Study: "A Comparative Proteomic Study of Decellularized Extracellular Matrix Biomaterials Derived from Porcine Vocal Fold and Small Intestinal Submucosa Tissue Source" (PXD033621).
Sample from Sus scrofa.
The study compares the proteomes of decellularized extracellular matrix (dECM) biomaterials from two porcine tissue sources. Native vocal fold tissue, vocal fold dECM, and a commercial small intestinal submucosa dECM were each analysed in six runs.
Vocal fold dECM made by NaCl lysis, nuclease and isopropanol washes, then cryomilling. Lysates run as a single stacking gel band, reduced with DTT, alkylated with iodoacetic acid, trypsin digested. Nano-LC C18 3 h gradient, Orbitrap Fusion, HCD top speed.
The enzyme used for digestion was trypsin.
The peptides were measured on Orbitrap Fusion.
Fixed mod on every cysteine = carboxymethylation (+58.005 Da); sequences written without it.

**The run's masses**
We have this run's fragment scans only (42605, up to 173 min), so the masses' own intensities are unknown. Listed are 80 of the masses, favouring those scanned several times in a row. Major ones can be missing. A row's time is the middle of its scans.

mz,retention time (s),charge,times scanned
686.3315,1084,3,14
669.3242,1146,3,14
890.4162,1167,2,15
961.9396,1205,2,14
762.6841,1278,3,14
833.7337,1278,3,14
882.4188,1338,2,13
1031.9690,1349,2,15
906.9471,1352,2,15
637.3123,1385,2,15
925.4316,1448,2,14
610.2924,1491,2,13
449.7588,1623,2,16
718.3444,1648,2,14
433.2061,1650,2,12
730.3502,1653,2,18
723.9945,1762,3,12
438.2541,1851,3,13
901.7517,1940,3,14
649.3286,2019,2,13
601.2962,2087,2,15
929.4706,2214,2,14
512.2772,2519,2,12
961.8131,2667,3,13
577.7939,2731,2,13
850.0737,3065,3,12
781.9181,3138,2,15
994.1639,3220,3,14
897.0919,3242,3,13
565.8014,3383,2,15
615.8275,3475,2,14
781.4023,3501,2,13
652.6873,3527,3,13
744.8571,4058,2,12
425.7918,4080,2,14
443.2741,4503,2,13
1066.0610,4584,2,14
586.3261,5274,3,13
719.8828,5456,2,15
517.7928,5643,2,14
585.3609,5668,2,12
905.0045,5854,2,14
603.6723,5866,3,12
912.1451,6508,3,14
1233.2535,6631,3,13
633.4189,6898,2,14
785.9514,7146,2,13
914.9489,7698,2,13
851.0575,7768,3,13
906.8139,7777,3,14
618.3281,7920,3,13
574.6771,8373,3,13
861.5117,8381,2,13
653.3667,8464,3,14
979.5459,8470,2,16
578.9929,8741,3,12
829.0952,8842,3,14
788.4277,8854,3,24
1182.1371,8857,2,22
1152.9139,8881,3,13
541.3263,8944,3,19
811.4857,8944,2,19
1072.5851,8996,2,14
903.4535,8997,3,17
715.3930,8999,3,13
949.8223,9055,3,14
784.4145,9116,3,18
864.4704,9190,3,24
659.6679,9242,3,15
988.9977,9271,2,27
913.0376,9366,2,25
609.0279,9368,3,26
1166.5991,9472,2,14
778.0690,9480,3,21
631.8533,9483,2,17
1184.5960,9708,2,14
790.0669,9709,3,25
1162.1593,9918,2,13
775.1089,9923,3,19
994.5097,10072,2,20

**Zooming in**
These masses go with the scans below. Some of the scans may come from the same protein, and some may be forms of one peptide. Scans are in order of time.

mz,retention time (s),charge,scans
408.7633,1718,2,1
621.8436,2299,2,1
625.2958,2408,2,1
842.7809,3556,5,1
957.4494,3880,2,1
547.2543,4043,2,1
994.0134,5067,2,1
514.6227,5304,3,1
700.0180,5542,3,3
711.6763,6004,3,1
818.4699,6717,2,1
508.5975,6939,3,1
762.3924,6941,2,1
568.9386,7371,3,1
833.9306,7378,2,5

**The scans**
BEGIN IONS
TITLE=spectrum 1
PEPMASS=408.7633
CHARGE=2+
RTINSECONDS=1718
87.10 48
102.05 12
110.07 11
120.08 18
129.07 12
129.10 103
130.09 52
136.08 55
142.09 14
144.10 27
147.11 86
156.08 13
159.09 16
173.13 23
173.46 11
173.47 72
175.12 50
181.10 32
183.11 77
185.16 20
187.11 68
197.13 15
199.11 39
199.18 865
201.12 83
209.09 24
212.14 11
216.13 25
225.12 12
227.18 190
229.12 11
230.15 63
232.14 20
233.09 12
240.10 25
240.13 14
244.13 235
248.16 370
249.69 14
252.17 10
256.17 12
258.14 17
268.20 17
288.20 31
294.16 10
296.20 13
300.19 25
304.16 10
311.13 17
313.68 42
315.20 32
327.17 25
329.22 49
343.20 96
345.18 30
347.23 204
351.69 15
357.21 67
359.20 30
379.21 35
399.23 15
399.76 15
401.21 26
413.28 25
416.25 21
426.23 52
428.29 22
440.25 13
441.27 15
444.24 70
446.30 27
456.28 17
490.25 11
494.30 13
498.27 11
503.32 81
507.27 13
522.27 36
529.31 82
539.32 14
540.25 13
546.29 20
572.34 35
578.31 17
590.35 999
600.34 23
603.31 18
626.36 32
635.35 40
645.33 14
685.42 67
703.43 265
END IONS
Interpretation: ILSGVVTK [99%]
Protein: Small ribosomal subunit protein uS17 (RPS11, A0A8D0LHS2)
Ion assignments: y1 at 147.11; y2 at 248.16; y3 at 347.23; y4 at 446.30; y5 at 503.32; y6 at 590.35; y7 at 703.43; b2 at 227.18; y1-H2O at 129.10; y1-NH3 at 130.09; y2-H2O at 230.15; y3-H2O at 329.22; y4-H2O at 428.29; y6-H2O at 572.34; y7-H2O at 685.42; b3-H2O at 296.20; a2 at 199.18; precursor-H2O^2 at 399.76; int(LS-CO) at 173.13; int(LS-H2O) at 183.11; int(LS) at 201.12; int(LSG-H2O) at 240.13; int(SGV) at 244.13; int(GVV) at 256.17; int(LSG) at 258.14; int(VVT) at 300.19; int(SGVV) at 343.20; int(LSGV) at 357.21

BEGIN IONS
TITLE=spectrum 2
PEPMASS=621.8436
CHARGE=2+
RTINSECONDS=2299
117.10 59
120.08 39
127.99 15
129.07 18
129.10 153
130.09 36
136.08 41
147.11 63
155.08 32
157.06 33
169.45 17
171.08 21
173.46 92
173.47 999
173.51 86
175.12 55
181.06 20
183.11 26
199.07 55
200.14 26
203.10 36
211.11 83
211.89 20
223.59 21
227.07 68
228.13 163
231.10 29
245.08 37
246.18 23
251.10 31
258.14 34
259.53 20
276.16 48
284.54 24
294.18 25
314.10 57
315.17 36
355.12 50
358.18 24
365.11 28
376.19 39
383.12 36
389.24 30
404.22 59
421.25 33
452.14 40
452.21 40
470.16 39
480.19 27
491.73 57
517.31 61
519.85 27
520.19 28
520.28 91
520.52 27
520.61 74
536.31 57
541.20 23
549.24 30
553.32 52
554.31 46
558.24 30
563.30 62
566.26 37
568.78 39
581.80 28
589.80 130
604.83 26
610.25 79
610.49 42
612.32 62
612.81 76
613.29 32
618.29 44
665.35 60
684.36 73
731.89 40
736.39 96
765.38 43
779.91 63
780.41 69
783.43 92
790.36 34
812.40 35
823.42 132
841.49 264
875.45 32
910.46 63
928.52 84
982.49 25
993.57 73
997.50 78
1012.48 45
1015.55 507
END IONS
Interpretation: VQSSPNLLATGR [99%]
Protein: Sorbin and SH3 domain containing 2 (A0A8D1EJR7)
Ion assignments: y1 at 175.12; y4 at 404.22; y5 at 517.31; y8 at 841.49; y8^2 at 421.25; y9 at 928.52; y10 at 1015.55; b2 at 228.13; b3 at 315.17; b6 at 613.29; y11-H2O^2 at 563.30; b2-NH3 at 211.11; a2 at 200.14

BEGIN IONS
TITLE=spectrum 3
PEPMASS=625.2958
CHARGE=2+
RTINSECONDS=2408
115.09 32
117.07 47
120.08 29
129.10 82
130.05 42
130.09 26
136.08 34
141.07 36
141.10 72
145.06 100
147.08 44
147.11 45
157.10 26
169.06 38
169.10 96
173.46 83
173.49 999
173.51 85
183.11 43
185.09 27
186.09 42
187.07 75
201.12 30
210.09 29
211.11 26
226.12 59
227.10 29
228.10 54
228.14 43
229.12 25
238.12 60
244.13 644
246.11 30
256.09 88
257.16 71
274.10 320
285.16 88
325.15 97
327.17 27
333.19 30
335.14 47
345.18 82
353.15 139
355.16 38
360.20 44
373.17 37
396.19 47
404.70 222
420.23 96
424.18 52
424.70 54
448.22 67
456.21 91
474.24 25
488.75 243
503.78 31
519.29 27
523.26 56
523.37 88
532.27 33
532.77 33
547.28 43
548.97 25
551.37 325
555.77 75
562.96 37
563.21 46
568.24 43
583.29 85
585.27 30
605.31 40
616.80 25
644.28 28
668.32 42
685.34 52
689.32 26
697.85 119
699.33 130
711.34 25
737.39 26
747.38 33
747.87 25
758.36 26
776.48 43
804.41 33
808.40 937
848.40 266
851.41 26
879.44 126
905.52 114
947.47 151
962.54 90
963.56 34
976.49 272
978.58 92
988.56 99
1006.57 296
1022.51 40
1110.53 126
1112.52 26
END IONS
Interpretation: EGSPAPQYSWK [99%]
Protein: Cell surface A33 antigen (GPA33, F1S253)
Ion assignments: y1 at 147.11; y2 at 333.19; y3 at 420.23; y4 at 583.29; y5 at 711.34; y6 at 808.40; y6^2 at 404.70; y7 at 879.44; y8 at 976.49; y8^2 at 488.75; y9^2 at 532.27; b2 at 187.07; b3 at 274.10; y1-H2O at 129.10; y1-NH3 at 130.09; y6-NH3^2 at 396.19; y9-H2O^2 at 523.26; b2-H2O at 169.06; b3-H2O at 256.09; b4-H2O at 353.15; b5-H2O at 424.18; a3 at 246.11; Y immonium at 136.08

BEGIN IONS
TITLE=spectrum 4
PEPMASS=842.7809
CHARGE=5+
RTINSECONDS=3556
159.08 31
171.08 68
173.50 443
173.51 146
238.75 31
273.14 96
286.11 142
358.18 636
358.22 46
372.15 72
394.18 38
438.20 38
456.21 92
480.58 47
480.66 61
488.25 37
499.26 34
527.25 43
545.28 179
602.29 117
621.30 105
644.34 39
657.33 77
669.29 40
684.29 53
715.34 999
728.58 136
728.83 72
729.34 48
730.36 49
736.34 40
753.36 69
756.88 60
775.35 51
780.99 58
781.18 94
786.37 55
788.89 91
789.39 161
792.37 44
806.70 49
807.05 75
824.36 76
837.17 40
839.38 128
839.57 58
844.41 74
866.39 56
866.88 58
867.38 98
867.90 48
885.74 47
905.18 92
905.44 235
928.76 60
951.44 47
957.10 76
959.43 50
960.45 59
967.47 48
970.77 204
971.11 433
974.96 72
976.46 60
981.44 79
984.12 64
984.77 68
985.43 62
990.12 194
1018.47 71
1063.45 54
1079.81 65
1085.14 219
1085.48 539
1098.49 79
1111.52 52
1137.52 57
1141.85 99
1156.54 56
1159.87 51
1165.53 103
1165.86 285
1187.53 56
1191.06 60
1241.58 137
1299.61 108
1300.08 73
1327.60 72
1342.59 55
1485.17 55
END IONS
Interpretation: unidentified

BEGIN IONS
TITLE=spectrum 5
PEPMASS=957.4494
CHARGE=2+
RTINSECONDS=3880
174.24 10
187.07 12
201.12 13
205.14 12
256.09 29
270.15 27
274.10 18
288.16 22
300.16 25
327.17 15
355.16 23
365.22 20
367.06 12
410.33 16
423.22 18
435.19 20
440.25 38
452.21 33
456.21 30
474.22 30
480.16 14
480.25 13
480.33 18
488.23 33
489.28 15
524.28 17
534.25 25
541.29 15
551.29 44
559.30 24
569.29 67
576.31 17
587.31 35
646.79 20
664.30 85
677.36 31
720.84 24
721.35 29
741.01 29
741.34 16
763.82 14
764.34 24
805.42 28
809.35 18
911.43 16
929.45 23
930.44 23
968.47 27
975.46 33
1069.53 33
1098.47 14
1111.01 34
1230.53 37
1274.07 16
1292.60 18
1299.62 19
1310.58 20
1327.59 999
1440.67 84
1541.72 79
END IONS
Interpretation: GESVTLPCTYQTSSLNR [99%]
Protein: Cell surface A33 antigen (GPA33, F1S253)
Ion assignments: y4 at 489.28; y5 at 576.31; y6 at 677.36; y7 at 805.42; y8 at 968.47; y9 at 1069.53; y10 at 1230.53; y11 at 1327.59; y11^2 at 664.30; y12 at 1440.67; y12^2 at 720.84; y13 at 1541.72; b2 at 187.07; b3 at 274.10; b5 at 474.22; b6 at 587.31; y11-NH3 at 1310.58; b3-H2O at 256.09; b4-H2O at 355.16; b5-H2O at 456.21; b6-H2O at 569.29; int(VT) at 201.12; int(SVT-H2O) at 270.15; int(SVT) at 288.16

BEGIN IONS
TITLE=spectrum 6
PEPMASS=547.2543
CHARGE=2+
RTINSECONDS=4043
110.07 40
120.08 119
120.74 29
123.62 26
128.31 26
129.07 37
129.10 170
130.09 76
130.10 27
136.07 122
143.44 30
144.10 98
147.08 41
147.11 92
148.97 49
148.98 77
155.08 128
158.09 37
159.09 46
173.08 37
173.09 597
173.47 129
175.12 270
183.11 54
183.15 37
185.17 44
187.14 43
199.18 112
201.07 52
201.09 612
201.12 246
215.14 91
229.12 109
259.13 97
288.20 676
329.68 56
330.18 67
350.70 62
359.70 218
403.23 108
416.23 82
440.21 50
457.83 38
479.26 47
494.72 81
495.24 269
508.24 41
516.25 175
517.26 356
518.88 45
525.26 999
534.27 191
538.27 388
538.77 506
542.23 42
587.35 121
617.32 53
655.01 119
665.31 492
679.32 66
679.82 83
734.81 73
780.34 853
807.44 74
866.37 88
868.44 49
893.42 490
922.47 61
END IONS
Interpretation: AEIDMMDIR [99%]
Protein: Annexin A4 (ANXA4, P08132)
Ion assignments: y1 at 175.12; y2 at 288.20; y3 at 403.23; y4 at 534.27; y5 at 665.31; y6 at 780.34; y7 at 893.42; b2 at 201.09; y1-NH3 at 158.09; y4-NH3^2 at 259.13; b5-H2O at 542.23; a2 at 173.09; int(ID-CO) at 201.12; int(ID) at 229.12

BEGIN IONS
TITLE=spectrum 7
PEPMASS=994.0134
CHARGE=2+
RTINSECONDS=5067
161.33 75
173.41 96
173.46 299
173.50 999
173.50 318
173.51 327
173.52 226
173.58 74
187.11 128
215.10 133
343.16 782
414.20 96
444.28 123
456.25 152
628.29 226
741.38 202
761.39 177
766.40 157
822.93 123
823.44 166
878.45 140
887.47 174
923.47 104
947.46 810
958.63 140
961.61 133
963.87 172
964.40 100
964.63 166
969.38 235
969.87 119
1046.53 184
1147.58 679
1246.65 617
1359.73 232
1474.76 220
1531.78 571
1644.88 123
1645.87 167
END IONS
Interpretation: DVQIGDIVTVGECRPLSK [99%]
Protein: Small ribosomal subunit protein uS17 (RPS11, A0A8D0LHS2)
Ion assignments: y4 at 444.28; y8 at 947.46; y9 at 1046.53; y10 at 1147.58; y11 at 1246.65; y12 at 1359.73; y13 at 1474.76; y14 at 1531.78; y14^2 at 766.40; y15 at 1644.88; y15^2 at 822.93; b2 at 215.10; b3 at 343.16; b4 at 456.25; b6 at 628.29; b7 at 741.38; y16-NH3^2 at 878.45; a2 at 187.11; int(QIGD) at 414.20; y15^2 isotope at 823.44; y15 isotope at 1645.87

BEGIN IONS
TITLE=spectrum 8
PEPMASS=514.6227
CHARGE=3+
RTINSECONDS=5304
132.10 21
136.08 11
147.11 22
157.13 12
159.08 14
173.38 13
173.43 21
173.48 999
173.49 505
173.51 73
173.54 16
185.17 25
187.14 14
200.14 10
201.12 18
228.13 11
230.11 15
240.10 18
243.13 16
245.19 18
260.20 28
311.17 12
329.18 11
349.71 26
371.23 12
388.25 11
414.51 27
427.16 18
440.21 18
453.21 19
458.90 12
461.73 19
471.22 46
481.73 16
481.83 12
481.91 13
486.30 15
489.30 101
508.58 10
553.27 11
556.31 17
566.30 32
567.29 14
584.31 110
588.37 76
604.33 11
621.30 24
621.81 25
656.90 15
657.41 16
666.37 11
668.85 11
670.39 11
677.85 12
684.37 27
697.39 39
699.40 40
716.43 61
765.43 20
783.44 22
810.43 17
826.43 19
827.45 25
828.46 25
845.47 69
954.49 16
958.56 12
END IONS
Interpretation: SPSAQLLEQVTQLK [99%]
Protein: Dynactin subunit 1 (DCTN1, A0A287B8J2)
Ion assignments: y1 at 147.11; y2 at 260.20; y3 at 388.25; y4 at 489.30; y5 at 588.37; y6 at 716.43; y7 at 845.47; y8 at 958.56; b5 at 471.22; b6 at 584.31; b7 at 697.39; b8 at 826.43; b9 at 954.49; y3-NH3 at 371.23; y6-NH3 at 699.40; y6-H2O^2 at 349.71; y12-H2O^2 at 670.39; b5-H2O at 453.21; b6-H2O at 566.30; int(QVT-H2O) at 311.17; int(QVT) at 329.18

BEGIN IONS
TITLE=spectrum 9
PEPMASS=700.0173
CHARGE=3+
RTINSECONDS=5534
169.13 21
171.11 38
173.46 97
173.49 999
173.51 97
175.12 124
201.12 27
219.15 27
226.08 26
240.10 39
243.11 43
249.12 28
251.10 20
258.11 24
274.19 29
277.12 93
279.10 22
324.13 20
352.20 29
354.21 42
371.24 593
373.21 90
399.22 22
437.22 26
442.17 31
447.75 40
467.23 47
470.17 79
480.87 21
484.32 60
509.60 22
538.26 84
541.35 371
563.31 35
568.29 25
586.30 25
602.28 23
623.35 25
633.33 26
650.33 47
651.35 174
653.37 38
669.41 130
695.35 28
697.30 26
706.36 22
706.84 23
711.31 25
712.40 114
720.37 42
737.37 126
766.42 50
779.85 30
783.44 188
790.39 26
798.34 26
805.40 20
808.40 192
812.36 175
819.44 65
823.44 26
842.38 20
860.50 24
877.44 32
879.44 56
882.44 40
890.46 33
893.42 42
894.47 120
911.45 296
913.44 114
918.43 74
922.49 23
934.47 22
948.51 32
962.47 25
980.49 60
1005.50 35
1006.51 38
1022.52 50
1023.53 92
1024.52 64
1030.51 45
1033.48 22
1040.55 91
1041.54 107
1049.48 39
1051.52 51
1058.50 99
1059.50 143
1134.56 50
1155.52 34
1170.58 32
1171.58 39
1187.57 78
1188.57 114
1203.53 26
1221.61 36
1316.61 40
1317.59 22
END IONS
Interpretation: TLHDAICVFEQNQGLPVR [99%]
Protein: Amine oxidase (A0A480YBM4)
Ion assignments: y1 at 175.12; y2 at 274.19; y3 at 371.24; y4 at 484.32; y5 at 541.35; y6 at 669.41; y7 at 783.44; y9 at 1040.55; b3 at 352.20; b4 at 467.23; b5 at 538.26; b6 at 651.35; b7 at 812.36; b9 at 1058.50; b17^2 at 962.47; y3-NH3 at 354.21; y7-NH3 at 766.42; y8-NH3 at 894.47; y9-NH3 at 1023.53; y10-NH3 at 1170.58; b6-H2O at 633.33; b8-H2O at 893.42; int(HDA) at 324.13; y9 isotope at 1041.54; y10-NH3 isotope at 1171.58

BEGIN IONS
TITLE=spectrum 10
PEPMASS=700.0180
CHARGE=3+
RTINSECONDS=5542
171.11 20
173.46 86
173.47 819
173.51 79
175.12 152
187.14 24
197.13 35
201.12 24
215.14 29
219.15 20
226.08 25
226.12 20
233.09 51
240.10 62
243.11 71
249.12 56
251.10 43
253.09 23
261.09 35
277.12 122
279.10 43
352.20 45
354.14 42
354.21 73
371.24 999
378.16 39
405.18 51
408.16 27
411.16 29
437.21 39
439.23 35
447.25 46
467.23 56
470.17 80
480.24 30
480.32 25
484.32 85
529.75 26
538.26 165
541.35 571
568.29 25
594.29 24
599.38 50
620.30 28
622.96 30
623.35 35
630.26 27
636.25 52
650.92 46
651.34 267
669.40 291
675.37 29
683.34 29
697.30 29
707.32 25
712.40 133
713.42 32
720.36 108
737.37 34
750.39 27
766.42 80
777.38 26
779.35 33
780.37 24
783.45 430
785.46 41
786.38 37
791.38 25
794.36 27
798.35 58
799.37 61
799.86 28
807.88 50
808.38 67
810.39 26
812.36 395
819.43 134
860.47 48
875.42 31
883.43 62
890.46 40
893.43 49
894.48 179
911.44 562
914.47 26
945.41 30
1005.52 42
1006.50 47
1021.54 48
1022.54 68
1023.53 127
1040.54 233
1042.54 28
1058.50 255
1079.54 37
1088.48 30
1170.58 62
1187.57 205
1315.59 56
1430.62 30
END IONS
The same precursor as scan 9 and at about the same time. The peaks in common include scan 9's b9, y1, y3, y4, y5, y6, y7 and y9.
Interpretation: TLHDAICVFEQNQGLPVR [99%]
Protein: Amine oxidase (A0A480YBM4)
Ion assignments: y1 at 175.12; y3 at 371.24; y4 at 484.32; y5 at 541.35; y6 at 669.40; y7 at 783.45; y9 at 1040.54; b2 at 215.14; b3 at 352.20; b4 at 467.23; b5 at 538.26; b6 at 651.34; b7 at 812.36; b9 at 1058.50; b9^2 at 529.75; b11 at 1315.59; b13^2 at 779.35; b14^2 at 807.88; y3-NH3 at 354.21; y7-NH3 at 766.42; y8-NH3 at 894.48; y9-H2O at 1022.54; y9-NH3 at 1023.53; y10-NH3 at 1170.58; b2-H2O at 197.13; a2 at 187.14; a6 at 623.35; int(GL) at 171.11; int(CV-CO) at 233.09; int(QN) at 243.11; int(FE-CO) at 249.12; int(HD) at 253.09; int(CV) at 261.09; int(FE) at 277.12; int(FEQ) at 405.18; int(CVF) at 408.16; int(LHDA) at 437.21; b14^2 isotope at 808.38

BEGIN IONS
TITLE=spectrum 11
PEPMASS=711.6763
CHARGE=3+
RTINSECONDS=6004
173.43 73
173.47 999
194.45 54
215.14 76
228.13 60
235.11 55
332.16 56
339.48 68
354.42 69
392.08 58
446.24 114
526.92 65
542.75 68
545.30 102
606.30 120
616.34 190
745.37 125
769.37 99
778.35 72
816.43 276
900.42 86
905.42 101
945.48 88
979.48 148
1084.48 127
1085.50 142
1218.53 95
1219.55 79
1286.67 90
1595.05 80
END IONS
Interpretation: LASCLQAQTEDVAEAVEAAR [90%]
Protein: Aldehyde dehydrogenase domain-containing protein (A0A4X1VYZ8)
Ion assignments: y4 at 446.24; y5 at 545.30; y6 at 616.34; y8 at 816.43; b11 at 1218.53; b10-H2O at 1085.50

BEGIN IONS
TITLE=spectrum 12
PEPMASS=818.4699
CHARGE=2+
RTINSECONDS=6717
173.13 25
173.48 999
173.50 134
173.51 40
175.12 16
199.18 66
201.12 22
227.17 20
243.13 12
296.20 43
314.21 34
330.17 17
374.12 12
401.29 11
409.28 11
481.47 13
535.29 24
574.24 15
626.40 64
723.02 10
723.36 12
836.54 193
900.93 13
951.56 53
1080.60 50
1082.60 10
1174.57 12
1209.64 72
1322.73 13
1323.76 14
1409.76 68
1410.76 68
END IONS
Interpretation: IISIEEDPLPQLLR [99%]
Protein: EF-hand domain-containing protein (A0A8D1BWD1)
Ion assignments: y1 at 175.12; y3 at 401.29; y5 at 626.40; y7 at 836.54; y8 at 951.56; y9 at 1080.60; y10 at 1209.64; y11 at 1322.73; y12 at 1409.76; b2 at 227.17; b3 at 314.21; b3-H2O at 296.20; b4-H2O at 409.28; a2 at 199.18; int(SIE) at 330.17; int(EED) at 374.12; y12 isotope at 1410.76

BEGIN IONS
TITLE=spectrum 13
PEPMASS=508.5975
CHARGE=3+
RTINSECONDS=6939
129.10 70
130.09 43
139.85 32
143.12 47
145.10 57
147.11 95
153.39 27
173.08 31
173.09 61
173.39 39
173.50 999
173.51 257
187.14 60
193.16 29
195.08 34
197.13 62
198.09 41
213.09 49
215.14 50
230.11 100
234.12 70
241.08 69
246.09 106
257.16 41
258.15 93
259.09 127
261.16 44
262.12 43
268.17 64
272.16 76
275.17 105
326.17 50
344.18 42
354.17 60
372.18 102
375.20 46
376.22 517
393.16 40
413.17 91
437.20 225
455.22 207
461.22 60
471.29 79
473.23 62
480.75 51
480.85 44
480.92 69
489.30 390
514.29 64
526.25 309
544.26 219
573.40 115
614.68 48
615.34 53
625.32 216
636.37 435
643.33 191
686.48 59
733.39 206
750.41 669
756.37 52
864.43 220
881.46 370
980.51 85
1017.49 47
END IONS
Interpretation: EELTAVMNFLTQK [99%]
Protein: Amine oxidase (A0A480YBM4)
Ion assignments: y1 at 147.11; y2 at 275.17; y3 at 376.22; y4 at 489.30; y5 at 636.37; y6 at 750.41; y7 at 881.46; b2 at 259.09; b3 at 372.18; b4 at 473.23; b5 at 544.26; b6 at 643.33; y1-H2O at 129.10; y1-NH3 at 130.09; y2-H2O at 257.16; y2-NH3 at 258.15; y4-H2O at 471.29; y6-NH3 at 733.39; y7-NH3 at 864.43; b2-H2O at 241.08; b3-H2O at 354.17; b4-H2O at 455.22; b5-H2O at 526.25; b6-H2O at 625.32; a3 at 344.18; a6 at 615.34; int(TA-CO) at 145.10; int(TA) at 173.09; int(LT-CO) at 187.14; int(LT-H2O) at 197.13; int(LT) at 215.14; int(TQ) at 230.11; int(NF-CO) at 234.12; int(MN) at 246.09; int(NF) at 262.12; int(TAV) at 272.16; int(NFL) at 375.20; int(MNF) at 393.16

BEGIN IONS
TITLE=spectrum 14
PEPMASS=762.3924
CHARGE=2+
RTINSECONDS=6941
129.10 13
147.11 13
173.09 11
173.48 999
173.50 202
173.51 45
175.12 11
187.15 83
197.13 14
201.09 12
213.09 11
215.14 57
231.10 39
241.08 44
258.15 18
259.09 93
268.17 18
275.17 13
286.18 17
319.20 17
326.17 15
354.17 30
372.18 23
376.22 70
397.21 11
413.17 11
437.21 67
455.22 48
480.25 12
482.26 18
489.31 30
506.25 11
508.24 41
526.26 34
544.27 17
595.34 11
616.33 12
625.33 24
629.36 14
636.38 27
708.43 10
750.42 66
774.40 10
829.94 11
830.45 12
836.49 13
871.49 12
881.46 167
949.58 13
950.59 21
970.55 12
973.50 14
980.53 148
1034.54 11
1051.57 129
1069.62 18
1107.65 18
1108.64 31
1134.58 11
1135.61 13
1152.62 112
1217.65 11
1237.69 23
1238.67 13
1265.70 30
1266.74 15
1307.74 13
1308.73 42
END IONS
Same neutral mass as scan 13, at another charge and at about the same time. The peaks in common include scan 13's b5, y1, y2, y3, y4, y5, y6 and y7.
Interpretation: EELTAVMNFLTQK [99%]
Protein: Amine oxidase (A0A480YBM4)
Ion assignments: y1 at 147.11; y2 at 275.17; y3 at 376.22; y4 at 489.31; y5 at 636.38; y6 at 750.42; y7 at 881.46; y8 at 980.53; y9 at 1051.57; y10 at 1152.62; y11 at 1265.70; b2 at 259.09; b3 at 372.18; b5 at 544.27; y1-H2O at 129.10; y2-NH3 at 258.15; y9-NH3 at 1034.54; b2-H2O at 241.08; b3-H2O at 354.17; b4-H2O at 455.22; b5-H2O at 526.26; b6-H2O at 625.33; a2 at 231.10; int(LTA-H2O) at 268.17; int(LTA) at 286.18; int(MNFL) at 506.25

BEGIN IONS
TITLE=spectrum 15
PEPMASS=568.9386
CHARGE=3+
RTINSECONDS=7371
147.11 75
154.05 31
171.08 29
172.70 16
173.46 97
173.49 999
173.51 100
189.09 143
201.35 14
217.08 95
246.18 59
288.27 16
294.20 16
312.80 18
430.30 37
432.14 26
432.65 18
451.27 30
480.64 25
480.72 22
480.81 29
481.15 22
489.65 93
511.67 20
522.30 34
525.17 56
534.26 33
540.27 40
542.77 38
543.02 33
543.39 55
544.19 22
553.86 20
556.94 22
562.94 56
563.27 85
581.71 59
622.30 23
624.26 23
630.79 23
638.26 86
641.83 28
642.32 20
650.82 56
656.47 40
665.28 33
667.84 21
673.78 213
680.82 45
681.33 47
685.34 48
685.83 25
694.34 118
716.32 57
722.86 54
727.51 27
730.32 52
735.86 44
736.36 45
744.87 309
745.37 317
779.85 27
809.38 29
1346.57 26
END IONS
Interpretation: SETSGSFEDALLAIVK + a calcium ion in place of two protons (+37.947 Da) (site open) [90%]
Protein: Annexin A4 (ANXA4, P08132)
Ion assignments: y1 at 147.11; y2 at 246.18; y4 at 430.30; y5 at 543.39; y6 at 656.47; y7 at 727.51; y12^2 at 650.82; y13^2 at 694.34; y14^2 at 744.87; y15^2 at 809.38; b2 at 217.08; b13 at 1346.57; y12-H2O^2 at 641.83; y12-NH3^2 at 642.32; y13-H2O^2 at 685.34; y13-NH3^2 at 685.83; y14-H2O^2 at 735.86; y14-NH3^2 at 736.36; a2 at 189.09; precursor-H2O^3 at 562.94; precursor-NH3^3 at 563.27; y14^2 isotope at 745.37

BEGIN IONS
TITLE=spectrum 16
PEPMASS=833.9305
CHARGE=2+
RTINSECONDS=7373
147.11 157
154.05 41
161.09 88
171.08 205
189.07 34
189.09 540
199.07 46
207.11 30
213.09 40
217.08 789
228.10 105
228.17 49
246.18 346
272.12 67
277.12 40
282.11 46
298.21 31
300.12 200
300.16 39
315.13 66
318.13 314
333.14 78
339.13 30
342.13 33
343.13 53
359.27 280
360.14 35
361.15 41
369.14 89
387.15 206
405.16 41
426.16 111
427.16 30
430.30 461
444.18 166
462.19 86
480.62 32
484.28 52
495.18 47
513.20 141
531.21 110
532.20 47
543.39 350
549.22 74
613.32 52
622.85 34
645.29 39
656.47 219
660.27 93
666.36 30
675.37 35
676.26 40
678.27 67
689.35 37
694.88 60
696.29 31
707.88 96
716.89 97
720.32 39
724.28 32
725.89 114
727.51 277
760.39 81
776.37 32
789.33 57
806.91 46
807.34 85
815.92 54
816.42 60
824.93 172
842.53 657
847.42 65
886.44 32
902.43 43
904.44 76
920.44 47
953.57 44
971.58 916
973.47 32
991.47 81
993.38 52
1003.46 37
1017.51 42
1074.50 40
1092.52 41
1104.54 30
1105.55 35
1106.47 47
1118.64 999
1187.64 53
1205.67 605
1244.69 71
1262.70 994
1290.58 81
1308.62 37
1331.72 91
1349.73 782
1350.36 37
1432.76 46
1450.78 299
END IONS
Relative to scan 15, this peptide measures about 37.95 Da lighter. Shared peaks include scan 15's b2, y1, y2, y4, y5, y6 and y7. Moved by the same mass, divided by the ion's charge: that scan's y13^2 to 675.37, y14^2 to 725.89.
Interpretation: SETSGSFEDALLAIVK [99%]
Protein: Annexin A4 (ANXA4, P08132)
Ion assignments: y1 at 147.11; y2 at 246.18; y3 at 359.27; y4 at 430.30; y5 at 543.39; y6 at 656.47; y7 at 727.51; y8 at 842.53; y9 at 971.58; y10 at 1118.64; y11 at 1205.67; y12 at 1262.70; y13 at 1349.73; y13^2 at 675.37; y14 at 1450.78; y14^2 at 725.89; b2 at 217.08; b3 at 318.13; b4 at 405.16; b6 at 549.22; b7 at 696.29; y2-H2O at 228.17; y9-H2O at 953.57; y12-H2O at 1244.69; y12-H2O^2 at 622.85; y13-H2O at 1331.72; y13-H2O^2 at 666.36; y14-H2O at 1432.76; y14-H2O^2 at 716.89; b2-H2O at 199.07; b3-H2O at 300.12; b4-H2O at 387.15; b5-H2O at 444.18; b6-H2O at 531.21; b7-H2O at 678.27; b10-H2O at 993.38; b11-H2O at 1106.47; b13-H2O at 1290.58; a2 at 189.09; precursor-H2O^2 at 824.93; int(FE) at 277.12; int(ALL) at 298.21; int(DAL) at 300.16; int(TSGS) at 333.14

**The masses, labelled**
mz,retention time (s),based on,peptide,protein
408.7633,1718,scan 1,ILSGVVTK,RPS11
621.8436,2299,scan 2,VQSSPNLLATGR,Sorbin and SH3 domain containing 2 (A0A8D1EJR7)
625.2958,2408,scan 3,EGSPAPQYSWK,GPA33
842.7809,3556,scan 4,unknown,-
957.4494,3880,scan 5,GESVTLPCTYQTSSLNR,GPA33
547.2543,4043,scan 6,AEIDMMDIR,ANXA4
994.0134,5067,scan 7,DVQIGDIVTVGECRPLSK,RPS11
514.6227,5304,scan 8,SPSAQLLEQVTQLK,DCTN1
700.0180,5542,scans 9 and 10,TLHDAICVFEQNQGLPVR,Amine oxidase (A0A480YBM4)
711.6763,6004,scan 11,LASCLQAQTEDVAEAVEAAR,Aldehyde dehydrogenase domain-containing protein (A0A4X1VYZ8)
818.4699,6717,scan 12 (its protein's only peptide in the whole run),IISIEEDPLPQLLR,EF-hand domain-containing protein (A0A8D1BWD1) (rests on one peptide)
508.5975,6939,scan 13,EELTAVMNFLTQK,Amine oxidase (A0A480YBM4)
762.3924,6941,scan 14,EELTAVMNFLTQK,Amine oxidase (A0A480YBM4)
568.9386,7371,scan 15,SETSGSFEDALLAIVK with a calcium ion in place of two protons (+37.947 Da) (unlocalised),ANXA4
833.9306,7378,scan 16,SETSGSFEDALLAIVK,ANXA4

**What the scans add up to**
- Scans 1 and 7: 2 peptides of Small ribosomal subunit protein uS17 (RPS11, A0A8D0LHS2). These scans cover residues 81-88 and 128-145 of its 167 residues.
- Scans 3 and 5: 2 peptides of Cell surface A33 antigen (GPA33, F1S253). These scans cover residues 36-52 and 166-176 of its 320 residues.
- Scans 6, 15 and 16: 2 peptides of Annexin A4 (ANXA4, P08132). These scans cover residues 226-241 and 276-284 of its 319 residues.
- Scans 9, 10, 13 and 14: 2 peptides of Amine oxidase (A0A480YBM4). These scans cover residues 118-130 and 476-493 of its 815 residues.